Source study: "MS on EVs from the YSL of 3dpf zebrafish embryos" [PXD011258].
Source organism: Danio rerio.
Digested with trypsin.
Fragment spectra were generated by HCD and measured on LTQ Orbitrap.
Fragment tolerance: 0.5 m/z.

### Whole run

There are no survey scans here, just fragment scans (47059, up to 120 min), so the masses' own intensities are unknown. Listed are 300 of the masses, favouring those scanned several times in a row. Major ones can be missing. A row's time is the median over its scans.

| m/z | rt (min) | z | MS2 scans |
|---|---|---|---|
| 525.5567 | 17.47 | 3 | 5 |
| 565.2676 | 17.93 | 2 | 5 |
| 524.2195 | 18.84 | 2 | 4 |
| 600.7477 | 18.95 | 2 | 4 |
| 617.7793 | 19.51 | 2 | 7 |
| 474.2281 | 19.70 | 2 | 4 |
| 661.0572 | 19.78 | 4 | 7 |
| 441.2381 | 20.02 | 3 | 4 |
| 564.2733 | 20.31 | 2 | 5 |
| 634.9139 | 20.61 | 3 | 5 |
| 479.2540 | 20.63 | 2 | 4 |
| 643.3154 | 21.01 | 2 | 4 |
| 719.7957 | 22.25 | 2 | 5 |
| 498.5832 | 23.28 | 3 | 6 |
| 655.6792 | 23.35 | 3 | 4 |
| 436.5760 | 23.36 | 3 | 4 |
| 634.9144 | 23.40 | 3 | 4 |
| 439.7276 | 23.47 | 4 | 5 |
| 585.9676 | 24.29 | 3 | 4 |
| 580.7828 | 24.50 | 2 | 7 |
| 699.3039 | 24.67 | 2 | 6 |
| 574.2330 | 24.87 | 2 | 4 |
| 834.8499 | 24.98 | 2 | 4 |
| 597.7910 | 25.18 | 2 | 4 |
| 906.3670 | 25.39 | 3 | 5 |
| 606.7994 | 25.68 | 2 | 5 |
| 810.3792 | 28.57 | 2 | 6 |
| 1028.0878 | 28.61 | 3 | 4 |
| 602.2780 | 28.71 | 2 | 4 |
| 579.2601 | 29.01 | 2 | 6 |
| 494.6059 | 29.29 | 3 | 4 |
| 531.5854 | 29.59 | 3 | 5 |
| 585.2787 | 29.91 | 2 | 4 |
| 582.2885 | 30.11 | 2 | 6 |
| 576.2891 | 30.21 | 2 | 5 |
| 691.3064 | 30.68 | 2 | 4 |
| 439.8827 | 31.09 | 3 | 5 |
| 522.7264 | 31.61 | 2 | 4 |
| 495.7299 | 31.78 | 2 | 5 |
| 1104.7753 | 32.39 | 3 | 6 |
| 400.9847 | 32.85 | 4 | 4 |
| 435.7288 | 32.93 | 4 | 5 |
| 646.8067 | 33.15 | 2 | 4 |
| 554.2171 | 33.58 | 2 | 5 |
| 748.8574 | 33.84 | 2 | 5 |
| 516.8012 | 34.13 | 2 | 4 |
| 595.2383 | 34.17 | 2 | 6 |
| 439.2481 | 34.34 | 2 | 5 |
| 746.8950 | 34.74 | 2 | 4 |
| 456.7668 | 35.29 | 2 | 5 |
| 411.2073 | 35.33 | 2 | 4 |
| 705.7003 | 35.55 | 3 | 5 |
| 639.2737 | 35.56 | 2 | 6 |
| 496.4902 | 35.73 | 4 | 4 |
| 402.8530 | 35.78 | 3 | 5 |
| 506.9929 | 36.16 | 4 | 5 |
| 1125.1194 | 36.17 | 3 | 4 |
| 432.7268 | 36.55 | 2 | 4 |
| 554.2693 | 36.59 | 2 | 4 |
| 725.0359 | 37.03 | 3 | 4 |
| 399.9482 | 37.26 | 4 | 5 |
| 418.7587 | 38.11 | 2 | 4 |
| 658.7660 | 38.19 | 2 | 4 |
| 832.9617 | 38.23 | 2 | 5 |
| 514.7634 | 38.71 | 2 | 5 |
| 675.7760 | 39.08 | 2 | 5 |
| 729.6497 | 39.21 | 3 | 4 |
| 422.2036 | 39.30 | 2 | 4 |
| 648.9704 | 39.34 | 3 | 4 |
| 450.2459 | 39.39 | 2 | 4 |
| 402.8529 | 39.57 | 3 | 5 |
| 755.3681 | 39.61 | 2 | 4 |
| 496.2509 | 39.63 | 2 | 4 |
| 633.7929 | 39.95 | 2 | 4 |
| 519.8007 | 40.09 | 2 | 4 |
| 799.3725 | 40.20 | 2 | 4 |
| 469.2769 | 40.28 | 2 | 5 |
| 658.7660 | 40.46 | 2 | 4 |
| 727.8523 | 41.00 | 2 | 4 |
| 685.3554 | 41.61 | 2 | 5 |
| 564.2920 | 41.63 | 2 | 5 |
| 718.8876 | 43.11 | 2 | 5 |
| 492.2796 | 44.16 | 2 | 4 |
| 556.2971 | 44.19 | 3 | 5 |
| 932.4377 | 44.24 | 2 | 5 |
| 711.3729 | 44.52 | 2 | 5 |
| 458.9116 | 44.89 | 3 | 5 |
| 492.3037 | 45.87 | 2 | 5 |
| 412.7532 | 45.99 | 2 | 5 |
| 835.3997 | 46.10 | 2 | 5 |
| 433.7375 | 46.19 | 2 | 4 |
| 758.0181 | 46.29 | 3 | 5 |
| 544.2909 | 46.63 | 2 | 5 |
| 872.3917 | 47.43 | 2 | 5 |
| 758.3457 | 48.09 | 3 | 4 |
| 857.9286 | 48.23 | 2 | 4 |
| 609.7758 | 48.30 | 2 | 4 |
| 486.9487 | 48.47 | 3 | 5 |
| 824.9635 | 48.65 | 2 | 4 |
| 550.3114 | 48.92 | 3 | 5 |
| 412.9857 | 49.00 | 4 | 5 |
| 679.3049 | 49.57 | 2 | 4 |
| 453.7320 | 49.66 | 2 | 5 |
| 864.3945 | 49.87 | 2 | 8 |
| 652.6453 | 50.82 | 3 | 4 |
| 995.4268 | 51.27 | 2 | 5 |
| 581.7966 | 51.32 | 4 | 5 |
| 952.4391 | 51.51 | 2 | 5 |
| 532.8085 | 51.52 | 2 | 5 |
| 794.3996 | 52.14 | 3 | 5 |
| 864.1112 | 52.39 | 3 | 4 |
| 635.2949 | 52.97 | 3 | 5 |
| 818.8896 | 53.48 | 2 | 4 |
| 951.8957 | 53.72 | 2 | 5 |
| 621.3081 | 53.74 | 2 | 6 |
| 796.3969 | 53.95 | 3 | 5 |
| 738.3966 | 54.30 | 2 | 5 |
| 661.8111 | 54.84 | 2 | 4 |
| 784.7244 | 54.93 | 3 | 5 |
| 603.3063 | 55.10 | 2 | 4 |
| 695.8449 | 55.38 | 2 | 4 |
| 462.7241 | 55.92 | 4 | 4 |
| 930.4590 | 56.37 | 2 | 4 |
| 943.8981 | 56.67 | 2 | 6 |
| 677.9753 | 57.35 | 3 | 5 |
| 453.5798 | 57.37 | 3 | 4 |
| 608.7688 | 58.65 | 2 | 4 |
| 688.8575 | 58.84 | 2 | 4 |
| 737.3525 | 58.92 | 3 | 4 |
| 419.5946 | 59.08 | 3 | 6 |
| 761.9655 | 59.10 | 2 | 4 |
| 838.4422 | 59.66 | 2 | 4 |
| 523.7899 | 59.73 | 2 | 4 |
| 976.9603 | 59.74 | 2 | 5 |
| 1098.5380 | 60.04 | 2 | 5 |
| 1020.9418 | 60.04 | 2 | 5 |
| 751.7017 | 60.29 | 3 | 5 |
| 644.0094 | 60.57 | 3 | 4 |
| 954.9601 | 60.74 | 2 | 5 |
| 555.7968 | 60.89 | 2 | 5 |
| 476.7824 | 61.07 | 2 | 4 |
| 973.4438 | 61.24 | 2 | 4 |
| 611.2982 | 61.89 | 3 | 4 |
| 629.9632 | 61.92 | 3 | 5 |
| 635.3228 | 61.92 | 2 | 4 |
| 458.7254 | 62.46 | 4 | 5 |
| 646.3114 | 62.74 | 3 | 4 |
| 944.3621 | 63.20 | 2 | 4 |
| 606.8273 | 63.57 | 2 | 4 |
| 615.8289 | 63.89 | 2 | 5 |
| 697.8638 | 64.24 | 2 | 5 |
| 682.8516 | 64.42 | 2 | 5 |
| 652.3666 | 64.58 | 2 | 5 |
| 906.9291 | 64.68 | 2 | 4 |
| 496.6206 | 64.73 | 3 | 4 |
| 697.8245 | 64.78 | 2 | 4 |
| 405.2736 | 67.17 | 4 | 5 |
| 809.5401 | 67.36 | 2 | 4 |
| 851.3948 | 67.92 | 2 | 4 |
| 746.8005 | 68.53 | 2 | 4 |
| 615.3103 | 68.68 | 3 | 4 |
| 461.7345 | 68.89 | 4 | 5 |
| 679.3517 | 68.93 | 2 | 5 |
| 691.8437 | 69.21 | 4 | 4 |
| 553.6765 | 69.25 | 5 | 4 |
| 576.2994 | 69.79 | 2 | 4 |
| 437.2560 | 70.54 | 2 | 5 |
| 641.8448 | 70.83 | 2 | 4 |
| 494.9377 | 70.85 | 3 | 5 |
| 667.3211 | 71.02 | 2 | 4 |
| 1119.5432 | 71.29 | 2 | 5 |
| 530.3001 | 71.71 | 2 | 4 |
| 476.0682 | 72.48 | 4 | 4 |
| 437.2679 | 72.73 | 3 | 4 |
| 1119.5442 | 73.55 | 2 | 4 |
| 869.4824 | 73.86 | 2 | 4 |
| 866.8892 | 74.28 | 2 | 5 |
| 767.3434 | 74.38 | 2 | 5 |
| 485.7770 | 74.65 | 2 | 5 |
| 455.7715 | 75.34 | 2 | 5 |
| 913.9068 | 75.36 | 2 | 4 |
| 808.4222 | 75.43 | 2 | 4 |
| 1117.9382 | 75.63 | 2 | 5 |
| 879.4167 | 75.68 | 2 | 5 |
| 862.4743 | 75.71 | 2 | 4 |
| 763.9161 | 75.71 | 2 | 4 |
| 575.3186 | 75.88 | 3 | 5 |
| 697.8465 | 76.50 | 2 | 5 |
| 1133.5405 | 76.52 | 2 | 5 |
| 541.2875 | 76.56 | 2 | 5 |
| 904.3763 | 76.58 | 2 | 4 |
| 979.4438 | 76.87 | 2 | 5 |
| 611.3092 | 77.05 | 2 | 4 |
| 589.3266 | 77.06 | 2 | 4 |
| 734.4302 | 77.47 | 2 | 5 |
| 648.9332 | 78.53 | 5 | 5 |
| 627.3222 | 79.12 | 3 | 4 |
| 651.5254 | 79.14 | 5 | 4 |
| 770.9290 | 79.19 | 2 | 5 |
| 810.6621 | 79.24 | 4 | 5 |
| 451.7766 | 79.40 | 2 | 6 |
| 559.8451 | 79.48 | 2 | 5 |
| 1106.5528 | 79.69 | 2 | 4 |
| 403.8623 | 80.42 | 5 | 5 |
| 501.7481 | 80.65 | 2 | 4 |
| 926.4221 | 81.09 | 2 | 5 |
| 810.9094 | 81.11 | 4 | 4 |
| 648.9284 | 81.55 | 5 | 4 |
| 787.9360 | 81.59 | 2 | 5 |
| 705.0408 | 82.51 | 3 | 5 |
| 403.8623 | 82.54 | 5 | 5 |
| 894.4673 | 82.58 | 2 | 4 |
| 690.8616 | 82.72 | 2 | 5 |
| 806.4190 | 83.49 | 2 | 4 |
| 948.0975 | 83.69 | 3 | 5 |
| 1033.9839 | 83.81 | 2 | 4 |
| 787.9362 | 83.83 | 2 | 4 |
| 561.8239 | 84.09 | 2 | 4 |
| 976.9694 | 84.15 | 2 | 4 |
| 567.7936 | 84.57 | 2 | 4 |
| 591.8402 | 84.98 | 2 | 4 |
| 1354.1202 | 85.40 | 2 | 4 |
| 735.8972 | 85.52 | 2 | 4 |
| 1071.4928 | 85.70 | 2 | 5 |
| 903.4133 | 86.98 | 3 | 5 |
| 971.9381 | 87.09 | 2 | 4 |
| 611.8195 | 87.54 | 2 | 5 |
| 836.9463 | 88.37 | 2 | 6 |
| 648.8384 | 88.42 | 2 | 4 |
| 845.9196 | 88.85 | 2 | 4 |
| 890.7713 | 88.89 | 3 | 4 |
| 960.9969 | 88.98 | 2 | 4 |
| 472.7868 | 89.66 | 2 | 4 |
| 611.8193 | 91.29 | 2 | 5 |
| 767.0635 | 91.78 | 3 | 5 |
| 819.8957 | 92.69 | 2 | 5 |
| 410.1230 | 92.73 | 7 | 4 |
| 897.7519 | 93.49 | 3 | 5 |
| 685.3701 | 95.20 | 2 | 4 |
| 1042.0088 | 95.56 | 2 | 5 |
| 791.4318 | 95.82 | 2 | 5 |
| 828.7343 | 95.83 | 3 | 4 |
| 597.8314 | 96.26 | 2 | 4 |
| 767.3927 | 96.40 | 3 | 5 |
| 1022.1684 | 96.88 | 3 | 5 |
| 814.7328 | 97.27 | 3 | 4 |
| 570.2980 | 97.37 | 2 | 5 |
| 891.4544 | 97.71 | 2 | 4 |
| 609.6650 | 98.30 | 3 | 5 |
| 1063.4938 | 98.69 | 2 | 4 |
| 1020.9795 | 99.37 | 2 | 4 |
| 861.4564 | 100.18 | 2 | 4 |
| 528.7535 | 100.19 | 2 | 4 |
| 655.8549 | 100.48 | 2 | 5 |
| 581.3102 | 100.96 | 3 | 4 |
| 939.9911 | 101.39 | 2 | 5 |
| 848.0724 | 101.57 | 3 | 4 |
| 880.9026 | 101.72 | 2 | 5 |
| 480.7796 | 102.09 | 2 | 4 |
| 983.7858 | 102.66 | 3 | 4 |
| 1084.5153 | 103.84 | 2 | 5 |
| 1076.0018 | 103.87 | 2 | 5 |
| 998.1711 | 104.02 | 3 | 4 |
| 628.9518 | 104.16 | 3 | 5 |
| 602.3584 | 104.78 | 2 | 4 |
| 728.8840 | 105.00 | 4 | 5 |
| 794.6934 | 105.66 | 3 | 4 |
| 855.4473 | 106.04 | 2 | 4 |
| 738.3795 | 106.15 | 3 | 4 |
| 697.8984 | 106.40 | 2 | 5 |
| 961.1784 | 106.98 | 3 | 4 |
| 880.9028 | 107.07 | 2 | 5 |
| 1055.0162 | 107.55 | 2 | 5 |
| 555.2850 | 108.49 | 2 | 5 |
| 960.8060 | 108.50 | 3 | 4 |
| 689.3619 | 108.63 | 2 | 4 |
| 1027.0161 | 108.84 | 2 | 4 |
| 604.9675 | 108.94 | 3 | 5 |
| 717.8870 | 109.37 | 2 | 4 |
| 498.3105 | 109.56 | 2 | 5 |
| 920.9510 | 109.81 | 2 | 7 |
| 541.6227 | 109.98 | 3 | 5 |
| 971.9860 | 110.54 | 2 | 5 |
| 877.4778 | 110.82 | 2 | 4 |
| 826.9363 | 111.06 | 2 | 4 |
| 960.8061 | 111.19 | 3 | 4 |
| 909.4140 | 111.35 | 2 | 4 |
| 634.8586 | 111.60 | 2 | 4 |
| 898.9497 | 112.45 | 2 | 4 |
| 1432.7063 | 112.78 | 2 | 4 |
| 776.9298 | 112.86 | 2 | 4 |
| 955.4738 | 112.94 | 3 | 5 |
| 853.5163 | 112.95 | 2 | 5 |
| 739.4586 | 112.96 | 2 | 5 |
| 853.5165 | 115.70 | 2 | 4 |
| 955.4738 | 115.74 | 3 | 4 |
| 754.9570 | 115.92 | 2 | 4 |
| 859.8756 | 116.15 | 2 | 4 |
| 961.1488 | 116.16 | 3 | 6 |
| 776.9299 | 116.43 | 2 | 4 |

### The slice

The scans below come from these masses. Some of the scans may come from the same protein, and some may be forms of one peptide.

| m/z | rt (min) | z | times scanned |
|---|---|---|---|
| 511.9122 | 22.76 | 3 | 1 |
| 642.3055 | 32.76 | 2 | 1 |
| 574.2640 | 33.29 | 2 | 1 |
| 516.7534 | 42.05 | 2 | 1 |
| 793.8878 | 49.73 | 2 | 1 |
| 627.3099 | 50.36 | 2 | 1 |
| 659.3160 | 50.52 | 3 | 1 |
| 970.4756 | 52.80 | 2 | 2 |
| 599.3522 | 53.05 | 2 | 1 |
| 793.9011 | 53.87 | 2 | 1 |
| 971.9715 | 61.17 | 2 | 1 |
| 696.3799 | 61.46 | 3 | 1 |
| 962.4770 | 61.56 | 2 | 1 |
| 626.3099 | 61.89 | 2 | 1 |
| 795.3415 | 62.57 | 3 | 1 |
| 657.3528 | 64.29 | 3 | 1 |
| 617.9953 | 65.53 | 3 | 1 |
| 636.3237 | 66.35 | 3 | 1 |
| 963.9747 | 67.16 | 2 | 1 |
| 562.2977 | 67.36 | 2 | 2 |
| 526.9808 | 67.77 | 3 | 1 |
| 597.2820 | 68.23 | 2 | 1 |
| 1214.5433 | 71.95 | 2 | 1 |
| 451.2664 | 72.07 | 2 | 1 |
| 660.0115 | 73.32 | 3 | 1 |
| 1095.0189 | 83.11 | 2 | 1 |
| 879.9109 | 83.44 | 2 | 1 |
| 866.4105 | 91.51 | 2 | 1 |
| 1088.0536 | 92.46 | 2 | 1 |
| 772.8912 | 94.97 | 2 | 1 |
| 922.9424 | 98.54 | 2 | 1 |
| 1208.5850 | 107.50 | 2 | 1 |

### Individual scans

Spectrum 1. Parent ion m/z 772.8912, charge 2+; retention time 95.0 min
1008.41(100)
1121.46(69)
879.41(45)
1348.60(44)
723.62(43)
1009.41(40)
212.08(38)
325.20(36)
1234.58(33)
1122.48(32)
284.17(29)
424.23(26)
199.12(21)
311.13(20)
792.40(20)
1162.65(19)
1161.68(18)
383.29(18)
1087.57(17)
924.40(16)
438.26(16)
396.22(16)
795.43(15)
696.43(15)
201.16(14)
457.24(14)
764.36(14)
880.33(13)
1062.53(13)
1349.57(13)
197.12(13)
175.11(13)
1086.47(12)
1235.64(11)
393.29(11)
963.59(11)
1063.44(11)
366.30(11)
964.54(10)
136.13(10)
Proposed sequence: VPNLIESSGYYFR - firm
From: Titin isoform X1 (ttn.2, A0AC58GHF7)
Assigned peaks:
y1: 175.11
y6: 792.40
y7: 879.41
y8: 1008.41
y9: 1121.46
y10: 1234.58
y11: 1348.60
y12^2: 723.62
b2: 197.12
b3: 311.13
b4: 424.23
a4: 396.22
imm Y: 136.13
y7 isotope: 880.33
y8 isotope: 1009.41
y9 isotope: 1122.48
y10 isotope: 1235.64
y11 isotope: 1349.57

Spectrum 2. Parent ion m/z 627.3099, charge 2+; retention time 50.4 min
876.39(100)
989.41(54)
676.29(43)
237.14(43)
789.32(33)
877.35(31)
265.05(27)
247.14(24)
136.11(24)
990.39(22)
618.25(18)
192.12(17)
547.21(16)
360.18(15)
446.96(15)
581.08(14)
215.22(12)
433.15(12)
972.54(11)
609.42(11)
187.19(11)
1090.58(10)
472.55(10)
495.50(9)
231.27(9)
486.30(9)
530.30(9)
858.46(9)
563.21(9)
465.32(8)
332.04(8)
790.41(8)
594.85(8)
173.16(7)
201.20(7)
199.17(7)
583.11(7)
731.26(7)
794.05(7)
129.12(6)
Proposed sequence: YTLSLENNSGR - firm
From: Titin isoform X1 (ttn.2, A0AC58GHF7)
Assigned peaks:
y4: 433.15
y5: 547.21
y6: 676.29
y7: 789.32
y8: 876.39
y9: 989.41
y9^2: 495.50
y10: 1090.58
b2: 265.05
b4: 465.32
y8-H2O: 858.46
y9-H2O^2: 486.30
b2-H2O: 247.14
b3-H2O: 360.18
a2: 237.14
p-H2O^2: 618.25
y7 isotope: 790.41
y8 isotope: 877.35
y9 isotope: 990.39

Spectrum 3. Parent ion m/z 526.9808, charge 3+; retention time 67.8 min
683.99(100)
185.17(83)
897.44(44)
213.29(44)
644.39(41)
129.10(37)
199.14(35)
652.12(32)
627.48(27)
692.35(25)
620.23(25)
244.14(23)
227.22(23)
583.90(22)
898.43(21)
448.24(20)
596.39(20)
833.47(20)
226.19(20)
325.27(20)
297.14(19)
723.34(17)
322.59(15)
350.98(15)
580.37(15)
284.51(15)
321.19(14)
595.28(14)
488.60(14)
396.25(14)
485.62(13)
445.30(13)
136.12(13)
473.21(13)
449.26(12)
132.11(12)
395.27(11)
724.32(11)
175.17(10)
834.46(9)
Proposed sequence: VIILDKPGVPVGPM[Oxidation]K - good
From: Titin isoform X1 (ttn.2, A0AC58GHF7)
Assigned peaks:
y4: 448.24
y6: 644.39
y9: 897.44
y12^2: 627.48
y13^2: 683.99
b2: 213.29
b12^2: 595.28
y1-H2O: 129.10
a2: 185.17
y9 isotope: 898.43

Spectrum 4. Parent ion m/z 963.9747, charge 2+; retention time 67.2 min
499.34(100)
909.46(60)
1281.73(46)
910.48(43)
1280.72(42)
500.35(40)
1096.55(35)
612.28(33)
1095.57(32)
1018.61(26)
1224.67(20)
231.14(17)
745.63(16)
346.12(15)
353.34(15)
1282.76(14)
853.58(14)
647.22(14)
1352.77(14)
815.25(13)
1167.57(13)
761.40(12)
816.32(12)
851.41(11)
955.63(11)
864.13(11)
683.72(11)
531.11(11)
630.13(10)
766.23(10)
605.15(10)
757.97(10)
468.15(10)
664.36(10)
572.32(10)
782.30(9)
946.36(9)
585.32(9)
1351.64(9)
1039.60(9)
Proposed sequence: VMAC[Carbamidomethyl]NAGGAGEPAEIPGVVK - good
From: Titin isoform X1 (ttn.2, A0AC58GHF7)
Assigned peaks:
y5: 499.34
y6: 612.28
y9: 909.46
y11: 1095.57
y14: 1280.72
y15: 1351.64
b2: 231.14
b6: 647.22
b8: 761.40
b11: 1018.61
b6-NH3: 630.13
b9-NH3: 815.25
y5 isotope: 500.35
y9 isotope: 910.48

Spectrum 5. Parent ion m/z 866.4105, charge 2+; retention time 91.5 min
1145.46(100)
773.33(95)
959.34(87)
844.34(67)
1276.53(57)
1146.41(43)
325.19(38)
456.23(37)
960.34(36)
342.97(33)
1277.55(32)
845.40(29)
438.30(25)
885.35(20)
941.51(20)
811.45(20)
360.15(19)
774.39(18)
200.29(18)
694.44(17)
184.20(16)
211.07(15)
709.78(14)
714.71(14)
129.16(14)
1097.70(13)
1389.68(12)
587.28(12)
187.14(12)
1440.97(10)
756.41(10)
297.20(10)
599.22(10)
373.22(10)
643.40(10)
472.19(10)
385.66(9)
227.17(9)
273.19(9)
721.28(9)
Proposed sequence: GALTLMWDAPSNDGGAR - firm
From: Titin isoform X1 (ttn.2, A0AC58GHF7)
Assigned peaks:
y4: 360.15
y9: 844.34
y10: 959.34
y11: 1145.46
y12: 1276.53
y13: 1389.68
b2: 129.16
b4: 342.97
b5: 456.23
b6: 587.28
b4-H2O: 325.19
b5-H2O: 438.30
b9-H2O: 941.51
y8 or b7: 773.33
y9 isotope: 845.40
y10 isotope: 960.34
y11 isotope: 1146.41
y12 isotope: 1277.55

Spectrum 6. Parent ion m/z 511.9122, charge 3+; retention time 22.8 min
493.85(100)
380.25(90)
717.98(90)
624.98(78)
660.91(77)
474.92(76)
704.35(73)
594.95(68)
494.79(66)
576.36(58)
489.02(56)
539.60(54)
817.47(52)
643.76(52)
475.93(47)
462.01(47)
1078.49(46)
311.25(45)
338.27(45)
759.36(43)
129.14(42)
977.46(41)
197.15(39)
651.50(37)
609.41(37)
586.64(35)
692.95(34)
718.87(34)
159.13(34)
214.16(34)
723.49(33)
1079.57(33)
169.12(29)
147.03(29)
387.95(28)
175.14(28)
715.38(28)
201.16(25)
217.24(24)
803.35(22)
Proposed sequence: VNNQTC[Carbamidomethyl]IQTHYR - firm
From: Titin isoform X1 (ttn.2, A0AC58GHF7)
Assigned peaks:
y1: 175.14
y2: 338.27
y4: 576.36
y5: 704.35
y6: 817.47
y7: 977.46
y8: 1078.49
y8^2: 539.60
y10^2: 660.91
y11^2: 717.98
b2: 214.16
y8 isotope: 1079.57

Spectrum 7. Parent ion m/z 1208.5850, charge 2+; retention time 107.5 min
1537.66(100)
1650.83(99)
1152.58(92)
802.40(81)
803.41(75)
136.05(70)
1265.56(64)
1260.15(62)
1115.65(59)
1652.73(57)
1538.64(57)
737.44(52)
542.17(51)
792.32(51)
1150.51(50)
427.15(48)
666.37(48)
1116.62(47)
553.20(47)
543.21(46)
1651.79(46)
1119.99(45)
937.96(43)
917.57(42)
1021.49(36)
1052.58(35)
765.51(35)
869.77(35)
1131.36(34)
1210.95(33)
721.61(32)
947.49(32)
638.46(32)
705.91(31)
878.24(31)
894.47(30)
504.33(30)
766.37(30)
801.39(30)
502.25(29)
Proposed sequence: GGYFQLVISNADENDAAAYQIR selected as M+1 - good
From: Titin isoform X1 (ttn.2, A0AC58GHF7)
Assigned peaks:
y7: 792.32
y9: 1021.49
y11: 1265.56
y14: 1537.66
y15: 1650.83
b5: 553.20
b6: 666.37
b7: 765.51
b9-H2O: 947.49
y10 or b11: 1150.51
imm Y: 136.05
y14 isotope: 1538.64
y15 isotope: 1651.79

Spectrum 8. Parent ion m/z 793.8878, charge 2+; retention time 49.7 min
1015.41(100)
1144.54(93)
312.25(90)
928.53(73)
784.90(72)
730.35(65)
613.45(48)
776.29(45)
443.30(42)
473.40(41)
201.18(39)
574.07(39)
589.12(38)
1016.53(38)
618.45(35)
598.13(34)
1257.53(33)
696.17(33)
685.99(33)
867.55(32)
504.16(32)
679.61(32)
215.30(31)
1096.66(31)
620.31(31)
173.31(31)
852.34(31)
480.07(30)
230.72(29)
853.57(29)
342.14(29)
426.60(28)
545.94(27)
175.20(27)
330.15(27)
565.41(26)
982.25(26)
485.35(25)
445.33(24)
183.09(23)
Proposed sequence: VTELESGEEYKFR - firm
From: Titin isoform X1 (ttn.2, A0AC58GHF7)
Assigned peaks:
y1: 175.20
y4: 613.45
y7: 928.53
y8: 1015.41
y9: 1144.54
y10: 1257.53
b2: 201.18
b3: 330.15
b4: 443.30
b2-H2O: 183.09
b3-H2O: 312.25
a2: 173.31
p-H2O^2: 784.90
y8 isotope: 1016.53

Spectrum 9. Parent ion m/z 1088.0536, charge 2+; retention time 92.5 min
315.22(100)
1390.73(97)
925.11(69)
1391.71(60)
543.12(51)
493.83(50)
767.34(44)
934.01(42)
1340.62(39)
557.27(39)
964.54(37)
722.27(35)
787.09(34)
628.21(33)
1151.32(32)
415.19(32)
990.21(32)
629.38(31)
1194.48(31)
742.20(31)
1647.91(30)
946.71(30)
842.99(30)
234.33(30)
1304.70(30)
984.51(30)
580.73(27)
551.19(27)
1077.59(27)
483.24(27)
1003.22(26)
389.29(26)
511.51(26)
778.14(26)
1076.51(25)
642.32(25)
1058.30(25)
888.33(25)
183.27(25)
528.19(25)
Proposed sequence: ATNQLGSISTSMNLDVEVPAK - good
From: Titin isoform X1 (ttn.2, A0AC58GHF7)
Assigned peaks:
y3: 315.22
y6: 642.32
y9: 984.51
y13: 1390.73
y16: 1647.91
b4: 415.19
b5: 528.19
b8-H2O: 767.34
y13 isotope: 1391.71

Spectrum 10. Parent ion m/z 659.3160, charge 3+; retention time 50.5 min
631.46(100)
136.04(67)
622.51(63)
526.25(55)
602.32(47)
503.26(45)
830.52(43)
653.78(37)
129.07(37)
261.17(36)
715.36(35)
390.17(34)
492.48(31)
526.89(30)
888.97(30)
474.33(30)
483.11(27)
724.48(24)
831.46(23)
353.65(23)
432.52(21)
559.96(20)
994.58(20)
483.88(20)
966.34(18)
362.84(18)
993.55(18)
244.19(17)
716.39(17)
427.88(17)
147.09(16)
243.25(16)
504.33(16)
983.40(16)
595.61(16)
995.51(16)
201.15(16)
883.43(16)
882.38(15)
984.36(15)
Proposed sequence: EAHRDDTGTYDLVLENK - firm
From: Titin isoform X1 (ttn.2, A0AC58GHF7)
Assigned peaks:
y1: 147.09
y2: 261.17
y3: 390.17
y4: 503.26
y5: 602.32
y6: 715.36
y7: 830.52
y8: 993.55
b2: 201.15
b6^2: 362.84
b8: 882.38
b9: 983.40
b9^2: 492.48
b11^2: 631.46
y1-H2O: 129.07
y2-NH3: 244.19
b9-NH3: 966.34
b9-H2O^2: 483.11
imm Y: 136.04
y4 isotope: 504.33
y6 isotope: 716.39
y7 isotope: 831.46

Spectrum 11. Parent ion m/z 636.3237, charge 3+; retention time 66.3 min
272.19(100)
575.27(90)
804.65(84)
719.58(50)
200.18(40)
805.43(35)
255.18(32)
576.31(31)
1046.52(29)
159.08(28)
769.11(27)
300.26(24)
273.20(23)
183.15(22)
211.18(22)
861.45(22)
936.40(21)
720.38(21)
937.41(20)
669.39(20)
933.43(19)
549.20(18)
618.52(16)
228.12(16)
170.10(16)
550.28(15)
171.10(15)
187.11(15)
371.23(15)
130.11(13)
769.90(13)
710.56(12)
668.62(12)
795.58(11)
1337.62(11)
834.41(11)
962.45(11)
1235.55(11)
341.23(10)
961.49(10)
Proposed sequence: WIAVTTGEIHETSYTAK - good
From: Titin isoform X1 (ttn.2, A0AC58GHF7)
Assigned peaks:
y8: 936.40
y11: 1235.55
y11^2: 618.52
y12^2: 668.62
y13^2: 719.58
y14^2: 769.11
y15^2: 804.65
b2: 300.26
b3: 371.23
y1-NH3: 130.11
y2-H2O: 200.18
y13-H2O^2: 710.56
a2: 272.19
imm W: 159.08

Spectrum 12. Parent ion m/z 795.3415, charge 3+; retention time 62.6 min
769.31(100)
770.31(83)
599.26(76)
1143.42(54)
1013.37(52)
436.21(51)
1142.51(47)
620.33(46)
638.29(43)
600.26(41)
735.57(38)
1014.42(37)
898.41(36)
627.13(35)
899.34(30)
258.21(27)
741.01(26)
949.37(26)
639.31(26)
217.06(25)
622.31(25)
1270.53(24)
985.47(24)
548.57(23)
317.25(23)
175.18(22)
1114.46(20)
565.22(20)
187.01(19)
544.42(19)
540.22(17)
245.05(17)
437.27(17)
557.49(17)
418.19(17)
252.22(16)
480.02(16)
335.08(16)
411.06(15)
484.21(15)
Proposed sequence: NHSLSVMTDEQEDEGLYTC[Carbamidomethyl]R - firm
From: Titin isoform X1 (ttn.2, A0AC58GHF7)
Assigned peaks:
y1: 175.18
y2: 335.08
y3: 436.21
y4: 599.26
y7: 898.41
y8: 1013.37
y9: 1142.51
y10: 1270.53
b2: 252.22
b6: 638.29
b9: 985.47
b10: 1114.46
y3-H2O: 418.19
b6-H2O: 620.33
y6 or b7: 769.31
y3 isotope: 437.27
y8 isotope: 1014.42

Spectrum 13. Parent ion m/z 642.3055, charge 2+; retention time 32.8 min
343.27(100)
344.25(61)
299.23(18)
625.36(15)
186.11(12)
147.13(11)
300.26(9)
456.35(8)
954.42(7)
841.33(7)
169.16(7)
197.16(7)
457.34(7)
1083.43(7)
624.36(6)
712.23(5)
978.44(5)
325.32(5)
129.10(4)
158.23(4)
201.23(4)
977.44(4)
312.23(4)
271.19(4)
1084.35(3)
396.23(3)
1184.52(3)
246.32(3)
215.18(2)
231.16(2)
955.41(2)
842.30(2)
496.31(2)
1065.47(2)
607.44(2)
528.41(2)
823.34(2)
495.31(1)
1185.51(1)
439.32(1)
Compared with scan 8, the neutral mass is about 303.16 Da lighter. The peaks in common include that scan's b2. Shifted by that mass: that scan's y7 to 625.36 (y5 here), y8 to 712.23 (y6 here), y9 to 841.33 (y7 here), y10 to 954.42 (y8 here).
Proposed sequence: VTELESGEEYK - good
From: Titin isoform X1 (ttn.2, A0AC58GHF7)
Assigned peaks:
y1: 147.13
y5: 625.36
y6: 712.23
y7: 841.33
y8: 954.42
y9: 1083.43
y10: 1184.52
b2: 201.23
y1-H2O: 129.10
y7-H2O: 823.34
y9-H2O: 1065.47
b3-H2O: 312.23
y7 isotope: 842.30
y8 isotope: 955.41
y9 isotope: 1084.35
y10 isotope: 1185.51

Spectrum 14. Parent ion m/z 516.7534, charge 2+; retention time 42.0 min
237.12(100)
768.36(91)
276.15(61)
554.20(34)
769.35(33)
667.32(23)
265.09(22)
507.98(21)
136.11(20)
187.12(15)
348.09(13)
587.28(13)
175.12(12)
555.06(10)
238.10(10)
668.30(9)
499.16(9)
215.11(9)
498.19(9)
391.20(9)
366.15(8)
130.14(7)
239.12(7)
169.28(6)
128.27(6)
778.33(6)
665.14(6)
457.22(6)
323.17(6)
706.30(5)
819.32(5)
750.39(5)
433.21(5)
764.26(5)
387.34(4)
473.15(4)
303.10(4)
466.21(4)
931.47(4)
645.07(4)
Proposed sequence: TYTIYDTR - firm
From: Titin isoform X1 (ttn.2, A0AC58GHF7)
Assigned peaks:
y1: 175.12
y2: 276.15
y3: 391.20
y4: 554.20
y5: 667.32
y6: 768.36
y7: 931.47
y7^2: 466.21
b2: 265.09
b3: 366.15
y6-H2O: 750.39
y7-H2O^2: 457.22
b3-H2O: 348.09
a2: 237.12
p-H2O^2: 507.98
imm Y: 136.11
y4 isotope: 555.06
y5 isotope: 668.30
y6 isotope: 769.35

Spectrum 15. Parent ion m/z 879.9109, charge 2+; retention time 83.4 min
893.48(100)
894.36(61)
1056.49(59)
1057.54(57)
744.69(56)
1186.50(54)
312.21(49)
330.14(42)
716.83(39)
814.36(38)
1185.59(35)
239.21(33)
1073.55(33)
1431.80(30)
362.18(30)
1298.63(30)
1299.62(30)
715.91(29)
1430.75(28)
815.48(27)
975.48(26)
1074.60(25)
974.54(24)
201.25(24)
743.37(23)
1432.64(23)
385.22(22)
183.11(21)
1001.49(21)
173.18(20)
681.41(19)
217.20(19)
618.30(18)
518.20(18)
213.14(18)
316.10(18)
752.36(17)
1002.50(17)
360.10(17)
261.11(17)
Proposed sequence: VTEMLEYPDYELEK - firm
From: Titin isoform X1 (ttn.2, A0AC58GHF7)
Assigned peaks:
y4: 518.20
y5: 681.41
y7: 893.48
y8: 1056.49
y9: 1185.59
y10: 1298.63
b2: 201.25
b3: 330.14
b2-H2O: 183.11
b3-H2O: 312.21
a2: 173.18
y7 isotope: 894.36
y10 isotope: 1299.62

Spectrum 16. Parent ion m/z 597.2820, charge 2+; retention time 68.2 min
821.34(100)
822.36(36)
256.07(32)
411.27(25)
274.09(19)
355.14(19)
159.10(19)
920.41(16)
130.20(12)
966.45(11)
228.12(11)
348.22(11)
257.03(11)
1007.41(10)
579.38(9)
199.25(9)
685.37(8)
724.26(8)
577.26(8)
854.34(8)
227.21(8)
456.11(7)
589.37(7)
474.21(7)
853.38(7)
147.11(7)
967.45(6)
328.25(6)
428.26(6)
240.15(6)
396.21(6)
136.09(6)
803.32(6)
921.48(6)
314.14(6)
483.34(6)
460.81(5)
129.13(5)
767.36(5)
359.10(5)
Proposed sequence: WSVPFNDGGSK - firm
From: Titin isoform X1 (ttn.2, A0AC58GHF7)
Assigned peaks:
y1: 147.11
y4: 348.22
y6: 577.26
y7: 724.26
y8: 821.34
y8^2: 411.27
y9: 920.41
y9^2: 460.81
y10: 1007.41
b2: 274.09
y1-H2O: 129.13
y8-H2O: 803.32
b2-H2O: 256.07
b3-H2O: 355.14
y8 isotope: 822.36
y9 isotope: 921.48

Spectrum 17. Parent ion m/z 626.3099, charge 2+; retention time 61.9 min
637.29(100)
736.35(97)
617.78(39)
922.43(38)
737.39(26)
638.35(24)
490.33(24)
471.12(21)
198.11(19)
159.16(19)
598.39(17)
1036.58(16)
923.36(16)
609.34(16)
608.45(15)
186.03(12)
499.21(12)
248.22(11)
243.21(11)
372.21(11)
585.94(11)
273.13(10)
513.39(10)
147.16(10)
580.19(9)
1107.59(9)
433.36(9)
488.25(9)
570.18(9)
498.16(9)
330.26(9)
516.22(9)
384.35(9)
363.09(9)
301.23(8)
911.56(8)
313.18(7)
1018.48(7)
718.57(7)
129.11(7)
Proposed sequence: GSANWVFGGQTK - firm
From: Titin isoform X1 (ttn.2, A0AC58GHF7)
Assigned peaks:
y1: 147.16
y2: 248.22
y4: 433.36
y5: 490.33
y6: 637.29
y7: 736.35
y8: 922.43
y9: 1036.58
y10: 1107.59
b4: 330.26
b5: 516.22
y1-H2O: 129.11
y7-H2O: 718.57
y9-H2O: 1018.48
b3-H2O: 198.11
b4-NH3: 313.18
b5-H2O: 498.16
b5-NH3: 499.21
a5: 488.25
p-H2O^2: 617.78
imm W: 159.16
y6 isotope: 638.35
y7 isotope: 737.39
y8 isotope: 923.36

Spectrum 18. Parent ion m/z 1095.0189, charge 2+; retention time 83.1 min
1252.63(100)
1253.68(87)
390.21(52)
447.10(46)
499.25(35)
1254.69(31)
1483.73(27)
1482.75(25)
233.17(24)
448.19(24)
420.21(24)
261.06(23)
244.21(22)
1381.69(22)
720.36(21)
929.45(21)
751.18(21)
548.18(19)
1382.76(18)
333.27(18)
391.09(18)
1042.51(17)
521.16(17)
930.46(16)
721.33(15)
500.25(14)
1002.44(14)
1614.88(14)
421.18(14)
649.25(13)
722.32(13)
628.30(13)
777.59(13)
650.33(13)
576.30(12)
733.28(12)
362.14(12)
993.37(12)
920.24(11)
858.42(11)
Proposed sequence: GEPYEMTEPIIATEEPASPK - firm
From: Titin isoform X1 (ttn.2, A0AC58GHF7)
Assigned peaks:
y2: 244.21
y5: 499.25
y6: 628.30
y8: 858.42
y9: 929.45
y10: 1042.51
y12: 1252.63
y13: 1381.69
y14: 1482.75
y18^2: 1002.44
b4: 447.10
b5: 576.30
a5: 548.18
y5 isotope: 500.25
y9 isotope: 930.46
y12 isotope: 1253.68
y13 isotope: 1382.76
y14 isotope: 1483.73

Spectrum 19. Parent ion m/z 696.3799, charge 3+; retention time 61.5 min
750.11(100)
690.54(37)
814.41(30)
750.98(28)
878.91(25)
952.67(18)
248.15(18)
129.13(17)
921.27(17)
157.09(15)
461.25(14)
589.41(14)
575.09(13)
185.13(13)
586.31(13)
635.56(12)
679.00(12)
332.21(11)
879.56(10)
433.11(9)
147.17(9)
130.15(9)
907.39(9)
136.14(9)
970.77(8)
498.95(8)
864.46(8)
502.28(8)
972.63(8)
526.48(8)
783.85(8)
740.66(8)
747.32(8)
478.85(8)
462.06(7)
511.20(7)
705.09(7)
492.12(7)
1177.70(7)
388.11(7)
Proposed sequence: SPFEKPGVPQRPFVSSVTK - firm
From: Titin isoform X1 (ttn.2, A0AC58GHF7)
Assigned peaks:
y1: 147.17
y2: 248.15
y8: 864.46
y9^2: 511.20
y10^2: 575.09
y14^2: 750.11
y16^2: 878.91
y16^3: 586.31
b2: 185.13
b3: 332.21
b4: 461.25
b5: 589.41
b14^2: 783.85
y1-H2O: 129.13
a2: 157.09
y15^2 or a8: 814.41
p-H2O^3: 690.54

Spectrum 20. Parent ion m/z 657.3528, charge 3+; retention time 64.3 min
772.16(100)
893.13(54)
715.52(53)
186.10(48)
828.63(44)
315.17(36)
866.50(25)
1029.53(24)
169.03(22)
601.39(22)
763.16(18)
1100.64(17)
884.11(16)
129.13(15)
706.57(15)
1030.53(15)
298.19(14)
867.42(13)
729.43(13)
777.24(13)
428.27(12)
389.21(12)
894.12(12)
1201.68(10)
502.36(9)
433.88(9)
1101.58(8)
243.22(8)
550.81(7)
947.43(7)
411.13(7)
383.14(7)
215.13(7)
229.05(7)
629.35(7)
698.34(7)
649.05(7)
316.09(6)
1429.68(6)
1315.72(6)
Proposed sequence: GQEIINNTAYHQVIITR - firm
From: Titin isoform X1 (ttn.2, A0AC58GHF7)
Assigned peaks:
y3: 389.21
y4: 502.36
y5: 601.39
y6: 729.43
y7: 866.50
y7^2: 433.88
y8: 1029.53
y9: 1100.64
y9^2: 550.81
y10: 1201.68
y11: 1315.72
y12: 1429.68
y12^2: 715.52
y13^2: 772.16
y14^2: 828.63
y15^2: 893.13
b2: 186.10
b3: 315.17
b4: 428.27
y12-H2O^2: 706.57
y13-H2O^2: 763.16
y15-H2O^2: 884.11
b2-NH3: 169.03
b3-NH3: 298.19
b4-NH3: 411.13
y7 isotope: 867.42
y8 isotope: 1030.53
y9 isotope: 1101.58

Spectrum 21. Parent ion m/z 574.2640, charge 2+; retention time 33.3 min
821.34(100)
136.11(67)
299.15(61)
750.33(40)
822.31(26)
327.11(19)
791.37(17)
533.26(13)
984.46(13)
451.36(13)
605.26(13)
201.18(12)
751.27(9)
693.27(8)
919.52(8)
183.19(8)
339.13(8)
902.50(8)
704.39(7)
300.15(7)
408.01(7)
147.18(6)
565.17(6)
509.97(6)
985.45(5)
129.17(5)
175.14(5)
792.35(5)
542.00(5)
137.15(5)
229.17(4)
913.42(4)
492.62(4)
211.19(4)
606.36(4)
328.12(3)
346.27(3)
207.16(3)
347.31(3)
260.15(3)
Proposed sequence: YYAGC[Carbamidomethyl]GTSLR - firm
From: Titin isoform X1 (ttn.2, A0AC58GHF7)
Assigned peaks:
y1: 175.14
y5: 533.26
y6: 693.27
y7: 750.33
y8: 821.34
y9: 984.46
y9^2: 492.62
b2: 327.11
a2: 299.15
y7 isotope: 751.27
y8 isotope: 822.31
y9 isotope: 985.45

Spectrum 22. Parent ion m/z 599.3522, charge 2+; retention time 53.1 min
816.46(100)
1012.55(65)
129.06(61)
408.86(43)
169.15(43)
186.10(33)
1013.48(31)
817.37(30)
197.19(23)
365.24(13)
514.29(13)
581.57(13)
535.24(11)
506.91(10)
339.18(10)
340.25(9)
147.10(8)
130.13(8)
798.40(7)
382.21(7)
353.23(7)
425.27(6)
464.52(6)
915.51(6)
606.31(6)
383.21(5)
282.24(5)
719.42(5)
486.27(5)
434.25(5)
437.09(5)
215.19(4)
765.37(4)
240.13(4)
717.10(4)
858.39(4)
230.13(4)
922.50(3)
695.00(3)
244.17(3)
Proposed sequence: GKPVPLATWTK - firm
From: Titin isoform X1 (ttn.2, A0AC58GHF7)
Assigned peaks:
y1: 147.10
y3: 434.25
y4: 535.24
y5: 606.31
y6: 719.42
y7: 816.46
y7^2: 408.86
y8: 915.51
y9: 1012.55
y9^2: 506.91
b2: 186.10
b4: 382.21
b5^2: 240.13
y1-H2O: 129.06
y2-H2O: 230.13
y7-H2O: 798.40
b2-NH3: 169.15
b4-NH3: 365.24
a9: 922.50
y7 isotope: 817.37
y9 isotope: 1013.48

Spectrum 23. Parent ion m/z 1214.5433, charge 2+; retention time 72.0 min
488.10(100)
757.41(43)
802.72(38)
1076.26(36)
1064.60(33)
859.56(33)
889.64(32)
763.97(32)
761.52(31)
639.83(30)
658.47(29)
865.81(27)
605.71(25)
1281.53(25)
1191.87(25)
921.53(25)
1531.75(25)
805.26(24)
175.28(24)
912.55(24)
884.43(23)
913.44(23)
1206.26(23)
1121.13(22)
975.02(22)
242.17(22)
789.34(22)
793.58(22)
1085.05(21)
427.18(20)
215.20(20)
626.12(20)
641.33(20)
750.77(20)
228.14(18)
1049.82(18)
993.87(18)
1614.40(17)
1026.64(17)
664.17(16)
Proposed sequence: VAAVNAMGTGEFSEGSMETAPSER - tentative
From: Titin isoform X1 (ttn.2, A0AC58GHF7), if the peptide is right
Assigned peaks:
y1: 175.28
y4: 488.10
y7: 789.34
y10: 1064.60
b3: 242.17
y21-H2O^2: 1085.05
a5: 427.18

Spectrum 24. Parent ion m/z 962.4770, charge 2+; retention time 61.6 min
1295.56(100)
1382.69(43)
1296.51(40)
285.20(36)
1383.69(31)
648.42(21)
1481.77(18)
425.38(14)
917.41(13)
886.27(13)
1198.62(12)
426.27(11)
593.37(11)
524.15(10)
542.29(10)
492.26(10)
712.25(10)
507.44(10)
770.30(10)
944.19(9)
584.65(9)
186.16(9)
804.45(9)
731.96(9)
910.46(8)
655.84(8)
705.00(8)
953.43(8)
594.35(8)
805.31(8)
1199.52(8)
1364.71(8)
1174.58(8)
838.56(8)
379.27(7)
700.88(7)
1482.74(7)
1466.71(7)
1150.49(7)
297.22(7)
Proposed sequence: NAVGTVSPPSQSSGYIMTK - firm
From: Titin isoform X1 (ttn.2, A0AC58GHF7)
Assigned peaks:
y3: 379.27
y4: 492.26
y6: 712.25
y8: 886.27
y11: 1198.62
y12: 1295.56
y12^2: 648.42
y13: 1382.69
y14: 1481.77
b2: 186.16
b3: 285.20
b6: 542.29
b10: 910.46
y13-H2O: 1364.71
b6-H2O: 524.15
p-H2O^2: 953.43
y11 isotope: 1199.52
y12 isotope: 1296.51
y13 isotope: 1383.69
y14 isotope: 1482.74

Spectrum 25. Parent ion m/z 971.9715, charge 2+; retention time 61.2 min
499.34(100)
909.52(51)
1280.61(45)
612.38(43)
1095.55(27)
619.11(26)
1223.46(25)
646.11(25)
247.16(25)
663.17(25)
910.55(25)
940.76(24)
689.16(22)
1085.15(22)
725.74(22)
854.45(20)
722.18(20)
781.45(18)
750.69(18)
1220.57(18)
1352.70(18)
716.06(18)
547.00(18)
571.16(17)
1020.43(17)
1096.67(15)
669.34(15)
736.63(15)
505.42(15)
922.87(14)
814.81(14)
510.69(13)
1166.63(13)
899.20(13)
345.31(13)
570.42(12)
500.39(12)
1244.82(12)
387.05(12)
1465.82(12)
Relative to scan 4, this peptide measures about 15.99 Da heavier. Shared peaks include that scan's y5, y6, y9, y11 and y14. Moved by the same mass: scan 4's b2 to 247.16, b6 to 663.17.
Proposed sequence: VM[Oxidation]AC[Carbamidomethyl]NAGGAGEPAEIPGVVK - firm
From: Titin isoform X1 (ttn.2, A0AC58GHF7)
Assigned peaks:
y3: 345.31
y5: 499.34
y6: 612.38
y9: 909.52
y11: 1095.55
y12: 1166.63
y14: 1280.61
y16: 1465.82
y19^2: 922.87
b2: 247.16
b6: 663.17
y10-H2O: 1020.43
b6-NH3: 646.11
y5 isotope: 500.39
y9 isotope: 910.55
y11 isotope: 1096.67

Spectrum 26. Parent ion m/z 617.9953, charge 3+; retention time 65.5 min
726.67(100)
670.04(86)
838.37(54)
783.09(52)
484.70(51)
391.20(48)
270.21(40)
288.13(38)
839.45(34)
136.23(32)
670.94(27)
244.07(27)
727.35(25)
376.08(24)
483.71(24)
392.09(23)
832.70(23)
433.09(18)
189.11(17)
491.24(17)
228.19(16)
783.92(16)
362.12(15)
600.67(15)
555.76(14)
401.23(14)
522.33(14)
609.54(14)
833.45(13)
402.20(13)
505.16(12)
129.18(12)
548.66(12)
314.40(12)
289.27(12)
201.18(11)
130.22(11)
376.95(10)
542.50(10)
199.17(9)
Proposed sequence: STVILGWEKPLHDGGSR - firm
From: Titin isoform X1 (ttn.2, A0AC58GHF7)
Assigned peaks:
y4: 376.08
y5: 491.24
y8: 838.37
y9^2: 483.71
y12^2: 670.04
y13^2: 726.67
y13^3: 484.70
y14^2: 783.09
y14^3: 522.33
y15^2: 832.70
b2: 189.11
b3: 288.13
b4: 401.23
y2-H2O: 244.07
b3-H2O: 270.21

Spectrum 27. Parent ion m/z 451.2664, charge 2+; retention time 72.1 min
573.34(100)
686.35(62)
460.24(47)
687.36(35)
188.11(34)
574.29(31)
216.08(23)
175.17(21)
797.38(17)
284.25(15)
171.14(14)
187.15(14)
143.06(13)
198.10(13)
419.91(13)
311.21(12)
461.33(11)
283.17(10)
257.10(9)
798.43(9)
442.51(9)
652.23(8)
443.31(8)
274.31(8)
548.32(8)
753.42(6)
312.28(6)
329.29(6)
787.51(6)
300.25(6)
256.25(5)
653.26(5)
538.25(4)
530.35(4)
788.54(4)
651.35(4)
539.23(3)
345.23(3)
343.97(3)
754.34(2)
Proposed sequence: NTILWVR - firm
From: Titin isoform X1 (ttn.2, A0AC58GHF7)
Assigned peaks:
y1: 175.17
y2: 274.31
y3: 460.24
y4: 573.34
y5: 686.35
y5^2: 343.97
y6: 787.51
b2: 216.08
b3: 329.29
y2-H2O: 256.25
y2-NH3: 257.10
b2-H2O: 198.10
b3-H2O: 311.21
a2: 188.11
p-H2O^2: 442.51
y3 isotope: 461.33
y4 isotope: 574.29
y5 isotope: 687.36

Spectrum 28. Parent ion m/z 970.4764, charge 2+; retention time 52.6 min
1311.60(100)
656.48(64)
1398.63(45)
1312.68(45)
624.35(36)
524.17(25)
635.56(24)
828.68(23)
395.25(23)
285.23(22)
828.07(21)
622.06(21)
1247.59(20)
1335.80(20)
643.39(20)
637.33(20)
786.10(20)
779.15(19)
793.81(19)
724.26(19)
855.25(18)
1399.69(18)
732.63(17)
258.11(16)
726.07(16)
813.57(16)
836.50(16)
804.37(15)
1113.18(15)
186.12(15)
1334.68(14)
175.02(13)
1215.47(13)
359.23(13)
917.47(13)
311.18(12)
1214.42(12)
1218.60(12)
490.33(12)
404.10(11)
Compared with scan 24, the neutral mass is about 16.00 Da heavier. The peaks in common include scan 24's b2 and b3. Moved by the same mass, divided by the ion's charge: scan 24's y3 to 395.25, y11 to 1214.42, y12 to 1311.60, y12^2 to 656.48, y13 to 1398.63.
Proposed sequence: NAVGTVSPPSQSSGYIM[Oxidation]TK - good
From: Titin isoform X1 (ttn.2, A0AC58GHF7)
Assigned peaks:
y3: 395.25
y11: 1214.42
y12: 1311.60
y12^2: 656.48
y13: 1398.63
y16^2: 828.68
b2: 186.12
b3: 285.23
y4-H2O: 490.33
b6-H2O: 524.17
y12 isotope: 1312.68
y13 isotope: 1399.69

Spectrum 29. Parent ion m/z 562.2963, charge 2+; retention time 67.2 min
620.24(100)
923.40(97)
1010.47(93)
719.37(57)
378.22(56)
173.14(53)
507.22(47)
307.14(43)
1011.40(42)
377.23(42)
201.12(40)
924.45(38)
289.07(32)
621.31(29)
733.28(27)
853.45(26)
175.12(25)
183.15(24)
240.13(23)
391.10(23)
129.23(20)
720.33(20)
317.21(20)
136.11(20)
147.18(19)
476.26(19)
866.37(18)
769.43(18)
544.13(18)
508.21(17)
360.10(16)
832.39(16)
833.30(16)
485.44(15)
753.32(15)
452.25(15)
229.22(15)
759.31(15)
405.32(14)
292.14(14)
Proposed sequence: LSGFVIEAC[Carbamidomethyl]K - firm
From: Titin isoform X1 (ttn.2, A0AC58GHF7)
Assigned peaks:
y1: 147.18
y2: 307.14
y3: 378.22
y4: 507.22
y5: 620.24
y6: 719.37
y7: 866.37
y8: 923.40
y9: 1010.47
b2: 201.12
b4: 405.32
y2-H2O: 289.07
b2-H2O: 183.15
b3-H2O: 240.13
a2: 173.14
a4: 377.23
a5: 476.26
y3-H2O or y6^2: 360.10
y4 isotope: 508.21
y5 isotope: 621.31
y6 isotope: 720.33
y8 isotope: 924.45
y9 isotope: 1011.40

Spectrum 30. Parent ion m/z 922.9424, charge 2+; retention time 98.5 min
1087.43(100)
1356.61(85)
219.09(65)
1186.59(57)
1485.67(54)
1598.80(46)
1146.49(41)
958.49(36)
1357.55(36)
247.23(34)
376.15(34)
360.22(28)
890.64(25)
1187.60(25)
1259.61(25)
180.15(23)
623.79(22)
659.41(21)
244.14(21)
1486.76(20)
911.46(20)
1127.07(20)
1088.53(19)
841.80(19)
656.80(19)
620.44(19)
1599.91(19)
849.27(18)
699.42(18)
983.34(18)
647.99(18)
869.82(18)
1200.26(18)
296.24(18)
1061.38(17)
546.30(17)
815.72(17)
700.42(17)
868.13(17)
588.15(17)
Proposed sequence: M[Oxidation]VLEGLVENTEYEFR - firm
From: Titin isoform X1 (ttn.2, A0AC58GHF7)
Assigned peaks:
y7: 958.49
y8: 1087.43
y9: 1186.59
y11: 1356.61
y12: 1485.67
y13: 1598.80
b2: 247.23
b3: 360.22
b5: 546.30
b6: 659.41
a2: 219.09
y8 isotope: 1088.53
y9 isotope: 1187.60
y11 isotope: 1357.55
y12 isotope: 1486.76
y13 isotope: 1599.91

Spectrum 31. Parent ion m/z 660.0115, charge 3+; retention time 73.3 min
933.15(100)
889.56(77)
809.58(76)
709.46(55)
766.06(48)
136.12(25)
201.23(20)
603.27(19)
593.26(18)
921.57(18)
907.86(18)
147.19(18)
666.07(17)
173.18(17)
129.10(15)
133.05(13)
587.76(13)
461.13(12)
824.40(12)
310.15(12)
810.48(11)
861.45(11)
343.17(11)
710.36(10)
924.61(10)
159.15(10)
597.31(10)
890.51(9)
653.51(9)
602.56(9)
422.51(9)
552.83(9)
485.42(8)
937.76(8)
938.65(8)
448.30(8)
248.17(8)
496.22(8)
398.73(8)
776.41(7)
Proposed sequence: LSC[Carbamidomethyl]SISGRPVPQVTWYK - firm
From: Titin isoform X1 (ttn.2, A0AC58GHF7)
Assigned peaks:
y1: 147.19
y2: 310.15
y3: 496.22
y4: 597.31
y6: 824.40
y7: 921.57
y11^2: 666.07
y12^2: 709.46
y13^2: 766.06
y14^2: 809.58
y15^2: 889.56
y16^2: 933.15
b2: 201.23
b4: 448.30
b8: 861.45
y1-H2O: 129.10
b3-H2O: 343.17
a2: 173.18
imm Y: 136.12
imm W: 159.15

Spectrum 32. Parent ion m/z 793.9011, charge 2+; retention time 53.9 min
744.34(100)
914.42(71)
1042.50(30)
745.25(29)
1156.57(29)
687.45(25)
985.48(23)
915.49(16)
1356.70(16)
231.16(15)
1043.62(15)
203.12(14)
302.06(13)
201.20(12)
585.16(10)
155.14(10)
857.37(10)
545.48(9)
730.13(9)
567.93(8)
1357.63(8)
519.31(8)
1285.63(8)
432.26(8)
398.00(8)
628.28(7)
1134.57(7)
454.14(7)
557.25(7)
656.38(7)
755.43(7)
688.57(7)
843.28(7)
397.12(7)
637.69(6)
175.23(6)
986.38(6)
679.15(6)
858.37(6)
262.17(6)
Proposed sequence: VMAENGAGIGPASGISR - firm
From: Titin isoform X1 (ttn.2, A0AC58GHF7)
Assigned peaks:
y1: 175.23
y2: 262.17
y4: 432.26
y5: 519.31
y7: 687.45
y8: 744.34
y9: 857.37
y10: 914.42
y11: 985.48
y12: 1042.50
y13: 1156.57
y14: 1285.63
y15: 1356.70
b2: 231.16
b3: 302.06
b9: 843.28
b6-NH3: 585.16
b7-NH3: 656.38
a2: 203.12
y7 isotope: 688.57
y8 isotope: 745.25
y9 isotope: 858.37
y10 isotope: 915.49
y11 isotope: 986.38
y12 isotope: 1043.62
y15 isotope: 1357.63

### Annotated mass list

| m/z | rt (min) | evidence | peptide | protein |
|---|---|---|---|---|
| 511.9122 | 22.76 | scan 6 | VNNQTC[Carbamidomethyl]IQTHYR | ttn.2 |
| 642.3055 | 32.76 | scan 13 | VTELESGEEYK | ttn.2 |
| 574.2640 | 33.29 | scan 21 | YYAGC[Carbamidomethyl]GTSLR | ttn.2 |
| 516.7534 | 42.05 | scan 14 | TYTIYDTR | ttn.2 |
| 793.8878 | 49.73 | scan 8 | VTELESGEEYKFR | ttn.2 |
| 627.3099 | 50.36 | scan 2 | YTLSLENNSGR | ttn.2 |
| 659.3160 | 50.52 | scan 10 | EAHRDDTGTYDLVLENK | ttn.2 |
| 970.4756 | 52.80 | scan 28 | NAVGTVSPPSQSSGYIM[Oxidation]TK | ttn.2 |
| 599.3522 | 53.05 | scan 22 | GKPVPLATWTK | ttn.2 |
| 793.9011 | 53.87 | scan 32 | VMAENGAGIGPASGISR | ttn.2 |
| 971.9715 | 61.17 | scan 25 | VM[Oxidation]AC[Carbamidomethyl]NAGGAGEPAEIPGVVK | ttn.2 |
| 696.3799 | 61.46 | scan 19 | SPFEKPGVPQRPFVSSVTK | ttn.2 |
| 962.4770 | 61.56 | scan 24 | NAVGTVSPPSQSSGYIMTK | ttn.2 |
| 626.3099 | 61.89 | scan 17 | GSANWVFGGQTK | ttn.2 |
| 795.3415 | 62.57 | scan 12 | NHSLSVMTDEQEDEGLYTC[Carbamidomethyl]R | ttn.2 |
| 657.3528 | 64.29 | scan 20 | GQEIINNTAYHQVIITR | ttn.2 |
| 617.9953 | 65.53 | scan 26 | STVILGWEKPLHDGGSR | ttn.2 |
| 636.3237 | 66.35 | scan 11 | WIAVTTGEIHETSYTAK | ttn.2 |
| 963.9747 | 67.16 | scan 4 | VMAC[Carbamidomethyl]NAGGAGEPAEIPGVVK | ttn.2 |
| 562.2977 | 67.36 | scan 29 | LSGFVIEAC[Carbamidomethyl]K | ttn.2 |
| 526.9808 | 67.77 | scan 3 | VIILDKPGVPVGPM[Oxidation]K | ttn.2 |
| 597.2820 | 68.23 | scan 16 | WSVPFNDGGSK | ttn.2 |
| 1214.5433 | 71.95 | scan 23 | VAAVNAMGTGEFSEGSMETAPSER (uncertain) | ttn.2, if the peptide is right |
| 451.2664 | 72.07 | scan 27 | NTILWVR | ttn.2 |
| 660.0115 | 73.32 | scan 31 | LSC[Carbamidomethyl]SISGRPVPQVTWYK | ttn.2 |
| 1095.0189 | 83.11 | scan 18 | GEPYEMTEPIIATEEPASPK | ttn.2 |
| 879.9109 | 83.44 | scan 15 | VTEMLEYPDYELEK | ttn.2 |
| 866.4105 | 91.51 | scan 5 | GALTLMWDAPSNDGGAR | ttn.2 |
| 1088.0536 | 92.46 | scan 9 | ATNQLGSISTSMNLDVEVPAK | ttn.2 |
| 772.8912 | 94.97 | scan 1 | VPNLIESSGYYFR | ttn.2 |
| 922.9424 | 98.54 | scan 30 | M[Oxidation]VLEGLVENTEYEFR | ttn.2 |
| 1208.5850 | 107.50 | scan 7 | GGYFQLVISNADENDAAAYQIR selected as M+1 | ttn.2 |

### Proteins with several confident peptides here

- Scans 1, 2, 3, 4, 5, 6, 7, 8, 9, 10, 11, 12, 13, 14, 15, 16, 17, 18, 19, 20, 21, 22, 24, 25, 26, 27, 28, 29, 30, 31 and 32: 29 peptides of Titin isoform X1 (ttn.2, A0AC58GHF7). These scans cover residues 26630-26648, 26674-26690, 26922-26938, 26998-27022, 27078-27088, 27121-27131, 27158-27174, 27226-27245, 27283-27294, 27298-27312, 27578-27584, 27654-27664, 27988-27995, 28344-28370, 28522-28536, 28803-28836, 28892-28908, 29283-29302, 29334-29343, 29481-29493, 29516-29534, 29567-29583, 29678-29720 and 29760-29776 of its 31820 residues. Scan 23 may belong here too.